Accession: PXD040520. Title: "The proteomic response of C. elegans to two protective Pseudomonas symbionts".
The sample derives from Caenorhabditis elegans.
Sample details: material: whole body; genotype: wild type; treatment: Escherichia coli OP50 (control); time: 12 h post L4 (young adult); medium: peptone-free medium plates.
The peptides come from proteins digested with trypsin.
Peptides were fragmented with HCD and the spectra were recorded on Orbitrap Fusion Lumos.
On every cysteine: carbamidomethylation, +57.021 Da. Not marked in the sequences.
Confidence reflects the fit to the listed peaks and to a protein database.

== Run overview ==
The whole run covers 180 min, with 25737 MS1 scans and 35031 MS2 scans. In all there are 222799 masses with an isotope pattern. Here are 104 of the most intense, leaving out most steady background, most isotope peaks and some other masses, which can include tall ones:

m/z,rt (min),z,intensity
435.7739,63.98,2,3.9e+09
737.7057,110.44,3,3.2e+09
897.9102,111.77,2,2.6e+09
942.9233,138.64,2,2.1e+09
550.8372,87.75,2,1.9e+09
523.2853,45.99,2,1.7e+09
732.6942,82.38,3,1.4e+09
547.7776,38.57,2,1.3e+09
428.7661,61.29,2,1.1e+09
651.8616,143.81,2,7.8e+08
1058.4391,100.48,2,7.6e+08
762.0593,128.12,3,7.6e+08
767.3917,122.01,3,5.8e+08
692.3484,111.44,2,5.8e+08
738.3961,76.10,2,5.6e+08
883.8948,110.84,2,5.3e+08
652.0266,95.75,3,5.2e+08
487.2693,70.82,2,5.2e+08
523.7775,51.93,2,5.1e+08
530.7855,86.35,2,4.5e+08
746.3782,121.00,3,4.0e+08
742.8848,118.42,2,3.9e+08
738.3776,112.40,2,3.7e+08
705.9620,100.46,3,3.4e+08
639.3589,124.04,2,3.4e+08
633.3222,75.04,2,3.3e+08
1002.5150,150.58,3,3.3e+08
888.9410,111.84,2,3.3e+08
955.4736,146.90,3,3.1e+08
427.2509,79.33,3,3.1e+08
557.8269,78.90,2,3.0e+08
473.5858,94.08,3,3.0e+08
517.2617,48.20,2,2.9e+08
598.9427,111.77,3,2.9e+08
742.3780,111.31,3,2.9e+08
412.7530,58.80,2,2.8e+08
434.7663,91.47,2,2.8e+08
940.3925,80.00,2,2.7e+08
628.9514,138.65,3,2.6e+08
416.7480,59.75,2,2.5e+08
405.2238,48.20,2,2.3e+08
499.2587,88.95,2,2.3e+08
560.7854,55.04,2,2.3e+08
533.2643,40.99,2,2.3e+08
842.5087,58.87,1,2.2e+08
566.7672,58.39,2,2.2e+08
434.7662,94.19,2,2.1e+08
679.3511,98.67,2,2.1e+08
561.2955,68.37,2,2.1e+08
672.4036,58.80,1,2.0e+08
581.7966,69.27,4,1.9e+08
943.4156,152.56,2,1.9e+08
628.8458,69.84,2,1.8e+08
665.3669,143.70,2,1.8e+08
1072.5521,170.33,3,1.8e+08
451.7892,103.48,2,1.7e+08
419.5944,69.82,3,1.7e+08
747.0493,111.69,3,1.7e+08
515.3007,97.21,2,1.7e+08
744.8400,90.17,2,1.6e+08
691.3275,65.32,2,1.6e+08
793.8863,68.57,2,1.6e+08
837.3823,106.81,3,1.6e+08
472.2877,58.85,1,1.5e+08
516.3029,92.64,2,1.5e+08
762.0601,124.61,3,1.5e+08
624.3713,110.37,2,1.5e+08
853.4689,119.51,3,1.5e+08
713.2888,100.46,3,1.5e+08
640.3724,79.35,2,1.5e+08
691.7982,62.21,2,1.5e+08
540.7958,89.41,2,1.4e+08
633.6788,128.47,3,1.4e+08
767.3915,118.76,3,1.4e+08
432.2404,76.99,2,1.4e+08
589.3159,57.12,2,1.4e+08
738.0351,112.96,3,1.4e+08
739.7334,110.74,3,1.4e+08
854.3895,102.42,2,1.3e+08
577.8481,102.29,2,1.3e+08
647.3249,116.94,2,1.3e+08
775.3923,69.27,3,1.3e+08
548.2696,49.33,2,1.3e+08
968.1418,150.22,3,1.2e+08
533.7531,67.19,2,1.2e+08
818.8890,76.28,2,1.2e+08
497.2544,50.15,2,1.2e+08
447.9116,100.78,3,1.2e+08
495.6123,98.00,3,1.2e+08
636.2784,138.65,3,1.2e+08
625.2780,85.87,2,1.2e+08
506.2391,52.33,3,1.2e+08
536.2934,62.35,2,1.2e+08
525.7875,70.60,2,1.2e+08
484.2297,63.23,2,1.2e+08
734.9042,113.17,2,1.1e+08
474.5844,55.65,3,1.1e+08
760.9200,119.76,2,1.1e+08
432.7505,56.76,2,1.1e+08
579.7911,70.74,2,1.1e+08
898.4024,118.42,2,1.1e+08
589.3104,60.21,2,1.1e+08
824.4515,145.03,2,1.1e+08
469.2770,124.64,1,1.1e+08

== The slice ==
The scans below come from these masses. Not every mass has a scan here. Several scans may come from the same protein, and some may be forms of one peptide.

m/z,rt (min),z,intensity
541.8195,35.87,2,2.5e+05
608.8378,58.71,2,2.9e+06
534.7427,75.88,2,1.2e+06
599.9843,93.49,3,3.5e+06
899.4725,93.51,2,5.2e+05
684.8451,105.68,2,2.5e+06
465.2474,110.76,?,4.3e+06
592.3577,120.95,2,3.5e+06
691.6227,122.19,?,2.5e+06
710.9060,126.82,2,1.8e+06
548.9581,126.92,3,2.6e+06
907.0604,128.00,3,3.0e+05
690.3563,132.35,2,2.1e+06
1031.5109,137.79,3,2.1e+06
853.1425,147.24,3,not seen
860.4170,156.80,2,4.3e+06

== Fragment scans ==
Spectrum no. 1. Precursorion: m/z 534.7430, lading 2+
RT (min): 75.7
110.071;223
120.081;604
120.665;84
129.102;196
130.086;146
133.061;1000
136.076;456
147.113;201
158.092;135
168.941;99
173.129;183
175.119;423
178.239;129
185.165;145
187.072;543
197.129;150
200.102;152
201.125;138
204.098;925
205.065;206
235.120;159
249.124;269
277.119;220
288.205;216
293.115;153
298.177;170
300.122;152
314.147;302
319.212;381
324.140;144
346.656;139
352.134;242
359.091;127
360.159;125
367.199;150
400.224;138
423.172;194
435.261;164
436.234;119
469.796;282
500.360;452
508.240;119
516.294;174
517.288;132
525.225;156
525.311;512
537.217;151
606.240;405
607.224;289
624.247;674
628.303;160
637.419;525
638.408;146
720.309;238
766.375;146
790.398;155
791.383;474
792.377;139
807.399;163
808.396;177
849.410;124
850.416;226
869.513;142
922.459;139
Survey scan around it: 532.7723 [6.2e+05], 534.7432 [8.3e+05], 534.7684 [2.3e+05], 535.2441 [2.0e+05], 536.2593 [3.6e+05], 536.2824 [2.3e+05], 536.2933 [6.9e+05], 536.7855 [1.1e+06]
Suggested sequence: M[Oxidation]GFANSLQAN
Posterior probability: 99%
Protein: Aspartic protease (Ceasp1, Q94123)
Peak assignments: y1 (133.06); y2 (204.10); b2 (205.07); b3 (352.13); b4 (423.17); b5 (537.22); b6 (624.25); y2-NH3 (187.07); y3-H2O (314.15); y6-H2O (628.30); b6-H2O (606.24); b6-NH3 (607.22); b7-NH3 (720.31); a3 (324.14); immonium F (120.08)

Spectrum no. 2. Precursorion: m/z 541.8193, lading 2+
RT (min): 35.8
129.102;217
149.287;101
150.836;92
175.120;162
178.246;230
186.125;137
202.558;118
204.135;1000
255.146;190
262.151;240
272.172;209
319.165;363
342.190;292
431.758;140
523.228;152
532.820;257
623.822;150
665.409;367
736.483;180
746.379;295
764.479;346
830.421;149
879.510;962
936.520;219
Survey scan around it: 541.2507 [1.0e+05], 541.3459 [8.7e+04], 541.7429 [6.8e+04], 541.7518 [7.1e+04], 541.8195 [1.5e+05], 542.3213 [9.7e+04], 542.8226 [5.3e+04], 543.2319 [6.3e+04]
Suggested sequence: ANRPILVDGK
Posterior probability: 99%
Protein: Glucose-6-phosphate isomerase (gpi-1, Q7K707)
Peak assignments: y2 (204.14); y3 (319.17); b3 (342.19); b6 (665.41); b7 (764.48); b8 (879.51); b9 (936.52); y1-H2O (129.10); y2-H2O (186.13); a7 (736.48); precursor-H2O 2+ (532.82)

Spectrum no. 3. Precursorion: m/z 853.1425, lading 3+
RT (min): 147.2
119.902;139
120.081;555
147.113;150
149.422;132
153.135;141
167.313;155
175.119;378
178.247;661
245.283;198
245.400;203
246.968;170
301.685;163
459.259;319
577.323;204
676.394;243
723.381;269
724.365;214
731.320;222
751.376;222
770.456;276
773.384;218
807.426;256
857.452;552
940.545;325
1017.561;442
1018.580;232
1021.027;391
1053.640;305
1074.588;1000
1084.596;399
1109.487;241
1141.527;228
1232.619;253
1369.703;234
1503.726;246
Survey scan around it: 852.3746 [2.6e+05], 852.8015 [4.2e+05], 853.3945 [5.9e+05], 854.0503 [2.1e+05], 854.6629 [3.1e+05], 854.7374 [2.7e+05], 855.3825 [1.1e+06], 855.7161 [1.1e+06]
Suggested sequence: KITDVVNIGIGGSDLGPLMVTESLK via the M+1 peak
Posterior probability: 90%
Protein: Glucose-6-phosphate isomerase (gpi-1, Q7K707)
Peak assignments: y1 (147.11); y5 (577.32); y6 (676.39); y7 (807.43); y9 (1017.56); y10 (1074.59); b7 (770.46); b9 (940.55); b10 (1053.64)

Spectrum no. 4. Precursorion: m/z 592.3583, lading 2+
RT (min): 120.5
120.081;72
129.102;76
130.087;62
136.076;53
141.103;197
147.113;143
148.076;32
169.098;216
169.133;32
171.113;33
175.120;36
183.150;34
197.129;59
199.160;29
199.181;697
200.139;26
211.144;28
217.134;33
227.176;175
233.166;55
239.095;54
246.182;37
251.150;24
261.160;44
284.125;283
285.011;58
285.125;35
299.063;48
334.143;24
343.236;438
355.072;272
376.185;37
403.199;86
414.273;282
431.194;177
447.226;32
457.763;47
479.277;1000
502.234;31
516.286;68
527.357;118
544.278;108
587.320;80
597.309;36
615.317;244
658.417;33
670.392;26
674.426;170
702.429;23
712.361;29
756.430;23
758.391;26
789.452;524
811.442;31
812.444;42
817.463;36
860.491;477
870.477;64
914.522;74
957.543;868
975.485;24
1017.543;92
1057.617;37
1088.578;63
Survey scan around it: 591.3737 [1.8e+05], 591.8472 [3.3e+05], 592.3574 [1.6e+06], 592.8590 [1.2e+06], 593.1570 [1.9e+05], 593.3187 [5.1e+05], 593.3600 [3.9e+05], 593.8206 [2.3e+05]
Suggested sequence: LIPADFIAPVK
Posterior probability: 99%
Protein: Glucose-6-phosphate isomerase (gpi-1, Q7K707)
Peak assignments: y1 (147.11); y2 (246.18); y3 (343.24); y4 (414.27); y5 (527.36); y6 (674.43); y7 (789.45); y8 (860.49); y9 (957.54); y9 2+ (479.28); b2 (227.18); y1-H2O (129.10); y1-NH3 (130.09); a2 (199.18); internal PA-CO (141.10); internal PA (169.10); internal PV-CO (169.13); internal IP-CO (183.15); internal PV (197.13); internal IP (211.14); internal FI-CO (233.17); internal FI (261.16); internal PAD (284.13); internal ADF (334.14); internal DFI (376.19); internal PADF (431.19); internal ADFI (447.23); internal PADFI (544.28); internal PADFIA (615.32); immonium F (120.08)

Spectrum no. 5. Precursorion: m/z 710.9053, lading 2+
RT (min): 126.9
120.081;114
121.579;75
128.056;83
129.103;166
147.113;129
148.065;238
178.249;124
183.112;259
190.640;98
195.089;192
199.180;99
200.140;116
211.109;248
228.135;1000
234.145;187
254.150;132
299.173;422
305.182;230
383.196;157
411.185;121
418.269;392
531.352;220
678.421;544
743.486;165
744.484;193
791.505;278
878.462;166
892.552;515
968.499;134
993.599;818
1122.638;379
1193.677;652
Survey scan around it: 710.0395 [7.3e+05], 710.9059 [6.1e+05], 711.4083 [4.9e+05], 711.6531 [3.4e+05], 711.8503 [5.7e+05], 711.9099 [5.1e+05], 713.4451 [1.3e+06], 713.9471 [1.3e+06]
Suggested sequence: LNAETTLFIIASK
Posterior probability: 99%
Protein: Glucose-6-phosphate isomerase (gpi-1, Q7K707)
Peak assignments: y1 (147.11); y2 (234.15); y3 (305.18); y4 (418.27); y5 (531.35); y6 (678.42); y7 (791.51); y8 (892.55); y9 (993.60); y10 (1122.64); y11 (1193.68); b2 (228.14); b3 (299.17); y1-H2O (129.10); b2-NH3 (211.11); b4-NH3 (411.19); a2 (200.14); immonium F (120.08)

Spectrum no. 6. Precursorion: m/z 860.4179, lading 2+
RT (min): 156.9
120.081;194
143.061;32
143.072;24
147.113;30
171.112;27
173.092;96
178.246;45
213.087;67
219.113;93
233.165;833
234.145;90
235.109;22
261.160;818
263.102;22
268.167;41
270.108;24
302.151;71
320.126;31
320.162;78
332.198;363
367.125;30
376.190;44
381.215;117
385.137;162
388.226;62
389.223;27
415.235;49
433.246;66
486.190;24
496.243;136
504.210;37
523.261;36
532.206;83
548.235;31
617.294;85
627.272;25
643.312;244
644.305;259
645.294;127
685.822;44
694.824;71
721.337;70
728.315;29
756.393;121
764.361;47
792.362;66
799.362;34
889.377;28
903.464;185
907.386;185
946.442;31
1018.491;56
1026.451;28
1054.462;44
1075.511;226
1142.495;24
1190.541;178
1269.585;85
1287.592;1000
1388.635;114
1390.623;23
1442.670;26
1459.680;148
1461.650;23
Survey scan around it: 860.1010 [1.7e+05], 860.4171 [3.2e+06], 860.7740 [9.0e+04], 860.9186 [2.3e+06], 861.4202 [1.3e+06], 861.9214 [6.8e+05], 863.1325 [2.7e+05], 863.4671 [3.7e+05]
Suggested sequence: LFATPDGDFLFDFSK
Posterior probability: 99%
Protein: Glucose-6-phosphate isomerase (gpi-1, Q7K707)
Peak assignments: y1 (147.11); y2 (234.15); y3 (381.22); y4 (496.24); y5 (643.31); y6 (756.39); y7 (903.46); y8 (1018.49); y9 (1075.51); y10 (1190.54); y11 (1287.59); y11 2+ (644.31); y12 (1388.64); y12 2+ (694.82); y13 (1459.68); b2 (261.16); b3 (332.20); b4 (433.25); y11-H2O (1269.59); y12-H2O 2+ (685.82); y13-H2O 2+ (721.34); b4-H2O (415.24); b8-H2O (799.36); b9-H2O (946.44); a2 (233.17); internal AT (173.09); internal PD (213.09); internal FA (219.11); internal FS (235.11); internal DF (263.10); internal PDG (270.11); internal FAT-H2O (302.15); internal GDF (320.13); internal FAT (320.16); internal DFL (376.19); internal PDGD (385.14); internal PDGDF (532.21); internal PDGDFL (645.29); immonium F (120.08)

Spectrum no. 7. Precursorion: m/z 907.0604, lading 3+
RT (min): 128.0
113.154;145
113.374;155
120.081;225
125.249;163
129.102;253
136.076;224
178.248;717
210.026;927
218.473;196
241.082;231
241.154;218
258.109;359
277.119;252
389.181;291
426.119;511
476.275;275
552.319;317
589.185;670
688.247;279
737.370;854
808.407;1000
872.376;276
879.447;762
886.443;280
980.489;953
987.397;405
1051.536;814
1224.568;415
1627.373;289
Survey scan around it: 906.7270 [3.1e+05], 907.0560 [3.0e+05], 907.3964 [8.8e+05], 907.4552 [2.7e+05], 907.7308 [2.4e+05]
Suggested sequence: no reliable match

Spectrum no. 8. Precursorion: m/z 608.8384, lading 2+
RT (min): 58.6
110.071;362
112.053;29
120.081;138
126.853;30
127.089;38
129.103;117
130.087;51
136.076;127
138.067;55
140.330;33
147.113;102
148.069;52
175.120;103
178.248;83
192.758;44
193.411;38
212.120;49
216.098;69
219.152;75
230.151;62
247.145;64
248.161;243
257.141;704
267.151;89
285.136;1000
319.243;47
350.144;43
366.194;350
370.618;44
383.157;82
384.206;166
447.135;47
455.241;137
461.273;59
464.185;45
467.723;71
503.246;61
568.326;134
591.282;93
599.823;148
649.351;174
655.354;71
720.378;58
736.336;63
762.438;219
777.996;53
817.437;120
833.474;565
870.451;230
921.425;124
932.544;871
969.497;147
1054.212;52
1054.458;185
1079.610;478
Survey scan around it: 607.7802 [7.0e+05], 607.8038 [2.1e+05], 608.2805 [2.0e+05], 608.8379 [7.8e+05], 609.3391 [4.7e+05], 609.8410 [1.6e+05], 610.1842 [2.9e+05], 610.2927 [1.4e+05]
Suggested sequence: HFVALSTNVTK
Posterior probability: 99%
Protein: Glucose-6-phosphate isomerase (gpi-1, Q7K707)
Peak assignments: y1 (147.11); y2 (248.16); y4 (461.27); y6 (649.35); y7 (762.44); y8 (833.47); y9 (932.54); y10 (1079.61); b2 (285.14); b3 (384.21); b4 (455.24); b5 (568.33); b6 (655.35); b8 (870.45); y1-H2O (129.10); y1-NH3 (130.09); y2-H2O (230.15); b3-H2O (366.19); a2 (257.14); internal TN (216.10); internal FV-CO (219.15); internal FV (247.15); immonium H (110.07); immonium F (120.08)

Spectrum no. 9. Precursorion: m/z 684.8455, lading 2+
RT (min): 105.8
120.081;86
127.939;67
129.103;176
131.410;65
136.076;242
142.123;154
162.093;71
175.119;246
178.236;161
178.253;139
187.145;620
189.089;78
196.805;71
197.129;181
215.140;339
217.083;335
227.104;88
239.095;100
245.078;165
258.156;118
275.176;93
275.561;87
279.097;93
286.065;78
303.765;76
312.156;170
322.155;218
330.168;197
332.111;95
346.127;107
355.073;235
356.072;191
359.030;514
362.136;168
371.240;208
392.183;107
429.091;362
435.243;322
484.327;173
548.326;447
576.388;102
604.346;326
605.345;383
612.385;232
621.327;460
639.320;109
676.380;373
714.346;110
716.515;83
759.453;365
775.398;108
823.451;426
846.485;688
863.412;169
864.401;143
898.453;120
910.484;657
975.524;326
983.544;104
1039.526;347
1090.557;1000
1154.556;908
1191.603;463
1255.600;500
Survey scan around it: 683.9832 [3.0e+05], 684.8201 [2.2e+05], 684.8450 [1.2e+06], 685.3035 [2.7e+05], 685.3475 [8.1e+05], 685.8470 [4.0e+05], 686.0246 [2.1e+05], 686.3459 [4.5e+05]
Suggested sequence: ITDESFQLLM[Oxidation]R
Posterior probability: 99%
Protein: Glucose-6-phosphate isomerase (gpi-1, Q7K707)
Peak assignments: y1 (175.12); y2 (322.16); y3 (435.24); y4 (548.33); y5 (676.38); y6 (823.45); y7 (910.48); y8 (1039.53); y9 (1154.56); y10 (1255.60); b2 (215.14); b3 (330.17); y2-CH4SO (258.16); y3-CH4SO (371.24); y4-CH4SO (484.33); y5-CH4SO (612.39); y6-CH4SO (759.45); y7-CH4SO (846.49); y8-CH4SO (975.52); y9-CH4SO (1090.56); y10-CH4SO (1191.60); b2-H2O (197.13); b3-H2O (312.16); a2 (187.15); internal DES (332.11); internal TDE (346.13); immonium F (120.08)

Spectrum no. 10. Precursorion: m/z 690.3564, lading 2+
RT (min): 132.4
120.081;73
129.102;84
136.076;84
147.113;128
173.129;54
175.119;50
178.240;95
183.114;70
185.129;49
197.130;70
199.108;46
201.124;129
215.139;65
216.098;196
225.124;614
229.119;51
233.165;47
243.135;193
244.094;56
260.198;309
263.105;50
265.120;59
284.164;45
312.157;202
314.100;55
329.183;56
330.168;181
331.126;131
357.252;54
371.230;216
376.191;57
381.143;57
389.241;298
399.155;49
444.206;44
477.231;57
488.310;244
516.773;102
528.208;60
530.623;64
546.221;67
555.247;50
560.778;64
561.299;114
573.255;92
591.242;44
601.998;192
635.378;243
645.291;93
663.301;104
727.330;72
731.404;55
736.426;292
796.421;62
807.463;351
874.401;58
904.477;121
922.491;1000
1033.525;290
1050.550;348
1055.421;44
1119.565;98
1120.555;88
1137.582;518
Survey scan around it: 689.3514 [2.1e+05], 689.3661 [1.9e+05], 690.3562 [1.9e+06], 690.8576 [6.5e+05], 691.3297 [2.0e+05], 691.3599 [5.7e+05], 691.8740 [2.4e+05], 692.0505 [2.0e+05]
Suggested sequence: [Acetyl]-SLSQDATFVELK
Posterior probability: 99%
Protein: Glucose-6-phosphate isomerase (gpi-1, Q7K707)
Peak assignments: y1 (147.11); y2 (260.20); y3 (389.24); y4 (488.31); y5 (635.38); y6 (736.43); y7 (807.46); y8 (922.49); y9 (1050.55); y10 (1137.58); b2 (243.14); b3 (330.17); b5 (573.26); y1-H2O (129.10); y3-H2O (371.23); y8-H2O (904.48); y9-NH3 (1033.53); y9-H2O 2+ (516.77); y10-H2O (1119.57); y10-NH3 (1120.56); y10-NH3 2+ (560.78); b2-H2O (225.12); b3-H2O (312.16); b5-H2O (555.25); b7-H2O (727.33); b8-H2O (874.40); a2 (215.14); internal LS-CO (173.13); internal LS-H2O (183.11); internal LS (201.12); internal SQ (216.10); internal VE (229.12); internal QD (244.09); internal LSQ (329.18); internal SQD (331.13); internal FVE (376.19); immonium F (120.08)

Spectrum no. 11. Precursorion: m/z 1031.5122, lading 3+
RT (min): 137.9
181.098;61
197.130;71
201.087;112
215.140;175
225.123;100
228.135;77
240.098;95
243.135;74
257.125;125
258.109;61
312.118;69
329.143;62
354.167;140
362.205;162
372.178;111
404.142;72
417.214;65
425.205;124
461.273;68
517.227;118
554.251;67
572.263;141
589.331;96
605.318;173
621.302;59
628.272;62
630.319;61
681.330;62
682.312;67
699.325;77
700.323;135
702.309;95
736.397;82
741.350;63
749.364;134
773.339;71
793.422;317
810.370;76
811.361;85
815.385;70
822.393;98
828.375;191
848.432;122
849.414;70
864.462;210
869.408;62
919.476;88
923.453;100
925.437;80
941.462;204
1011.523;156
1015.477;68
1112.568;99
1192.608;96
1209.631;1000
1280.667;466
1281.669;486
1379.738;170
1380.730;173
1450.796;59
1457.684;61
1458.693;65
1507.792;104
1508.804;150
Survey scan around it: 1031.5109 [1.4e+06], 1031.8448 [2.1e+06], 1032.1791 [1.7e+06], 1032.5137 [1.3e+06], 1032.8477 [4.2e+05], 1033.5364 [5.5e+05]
Suggested sequence: EIEAEQQLSSDNLQGAVAPTFAGFQVTNK
Posterior probability: 99%
Protein: Conserved regulator of innate immunity protein 3 (cri-3, Q21018)
Peak assignments: y3 (362.21); y4 (461.27); y5 (589.33); y6 (736.40); y7 (793.42); y8 (864.46); y9 (1011.52); y10 (1112.57); y11 (1209.63); y11 2+ (605.32); y12 (1280.67); y13 (1379.74); y15 (1507.79); b2 (243.14); b3 (372.18); b5 (572.26); b6 (700.32); b7 (828.38); b8 (941.46); b13 (1457.68); y11-NH3 (1192.61); b2-H2O (225.12); b3-H2O (354.17); b4-H2O (425.21); b5-H2O (554.25); b6-H2O (682.31); b7-H2O (810.37); b8-H2O (923.45); a2 (215.14); internal EA (201.09); internal NL (228.14); internal EQ-H2O (240.10); internal QQ (257.13); internal EQ (258.11); internal SSDN (404.14); internal APTF (417.21); internal PTFAGF (621.30); y12 M+1 (1281.67); b13 M+1 (1458.69); y15 M+1 (1508.80)

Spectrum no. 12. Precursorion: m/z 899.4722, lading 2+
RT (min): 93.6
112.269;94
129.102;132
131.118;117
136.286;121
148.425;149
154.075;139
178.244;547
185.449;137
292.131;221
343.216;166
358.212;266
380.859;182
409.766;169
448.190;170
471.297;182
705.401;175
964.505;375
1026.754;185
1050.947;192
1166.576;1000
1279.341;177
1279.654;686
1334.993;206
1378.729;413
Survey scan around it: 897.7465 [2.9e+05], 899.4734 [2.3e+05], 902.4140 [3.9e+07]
Suggested sequence: KYQVISDTGTSFLGGPK
Posterior probability: 90%
Protein: Aspartic protease (Ceasp1, Q94123)
Peak assignments: y4 (358.21); y5 (471.30); y7 (705.40); y10 (964.51); y12 (1166.58); y13 (1279.65); y14 (1378.73); y1-H2O (129.10); internal YQ (292.13)

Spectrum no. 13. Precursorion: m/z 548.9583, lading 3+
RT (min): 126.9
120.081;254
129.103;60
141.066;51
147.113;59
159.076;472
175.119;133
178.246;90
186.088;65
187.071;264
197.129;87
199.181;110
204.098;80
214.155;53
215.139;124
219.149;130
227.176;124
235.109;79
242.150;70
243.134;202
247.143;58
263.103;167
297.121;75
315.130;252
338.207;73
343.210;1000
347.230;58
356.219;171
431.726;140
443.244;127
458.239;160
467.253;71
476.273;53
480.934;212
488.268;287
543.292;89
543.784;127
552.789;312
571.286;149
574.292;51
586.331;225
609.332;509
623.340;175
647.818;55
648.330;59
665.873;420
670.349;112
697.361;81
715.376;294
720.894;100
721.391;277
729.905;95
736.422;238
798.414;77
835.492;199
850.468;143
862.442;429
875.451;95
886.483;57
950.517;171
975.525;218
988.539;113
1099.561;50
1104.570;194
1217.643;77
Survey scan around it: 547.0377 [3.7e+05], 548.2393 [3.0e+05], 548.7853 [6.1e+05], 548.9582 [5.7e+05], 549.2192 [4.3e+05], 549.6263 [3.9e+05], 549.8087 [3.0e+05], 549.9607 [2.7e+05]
Suggested sequence: DAQLLELFEKDPAR
Posterior probability: 99%
Protein: Glucose-6-phosphate isomerase (gpi-1, Q7K707)
Peak assignments: y1 (175.12); y3 (343.21); y4 (458.24); y5 (586.33); y6 (715.38); y7 (862.44); y7 2+ (431.73); y8 (975.53); y8 2+ (488.27); y9 (1104.57); y9 2+ (552.79); y10 (1217.64); y10 2+ (609.33); y11 2+ (665.87); y12 2+ (729.91); b2 (187.07); b3 (315.13); b6 (670.35); y6-H2O (697.36); y9-H2O 2+ (543.78); y12-H2O 2+ (720.89); y12-NH3 2+ (721.39); b3-H2O (297.12); a2 (159.08); internal LL-CO (199.18); internal QL-CO (214.16); internal LE-CO (215.14); internal LL (227.18); internal QL (242.15); internal LE (243.13); internal LLE-H2O (338.21); internal LLE (356.22); immonium F (120.08)

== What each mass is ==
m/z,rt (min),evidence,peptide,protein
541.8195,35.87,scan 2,ANRPILVDGK,gpi-1
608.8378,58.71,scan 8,HFVALSTNVTK,gpi-1
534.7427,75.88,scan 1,M[Oxidation]GFANSLQAN,Ceasp1
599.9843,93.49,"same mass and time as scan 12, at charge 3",KYQVISDTGTSFLGGPK,Ceasp1
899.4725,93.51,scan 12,KYQVISDTGTSFLGGPK,Ceasp1
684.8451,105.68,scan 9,ITDESFQLLM[Oxidation]R,gpi-1
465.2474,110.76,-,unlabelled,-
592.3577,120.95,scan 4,LIPADFIAPVK,gpi-1
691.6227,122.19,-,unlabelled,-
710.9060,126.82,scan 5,LNAETTLFIIASK,gpi-1
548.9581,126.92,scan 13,DAQLLELFEKDPAR,gpi-1
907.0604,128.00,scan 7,unlabelled,-
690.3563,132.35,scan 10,[Acetyl]-SLSQDATFVELK,gpi-1
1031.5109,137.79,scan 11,EIEAEQQLSSDNLQGAVAPTFAGFQVTNK,cri-3
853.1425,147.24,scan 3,KITDVVNIGIGGSDLGPLMVTESLK via the M+1 peak,gpi-1
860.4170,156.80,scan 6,LFATPDGDFLFDFSK,gpi-1

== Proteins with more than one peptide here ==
- Scans 1 and 12: 2 peptides of Aspartic protease (Ceasp1, Q94123). These scans cover residues 268-284 and 379-388 of its 388 residues.
- Scans 2, 3, 4, 5, 6, 8, 9, 10 and 13: 9 peptides of Glucose-6-phosphate isomerase (gpi-1, Q7K707). These scans cover residues 37-48, 57-70, 77-91, 94-104, 141-150, 182-206, 232-244, 275-285 and 434-444 of its 586 residues.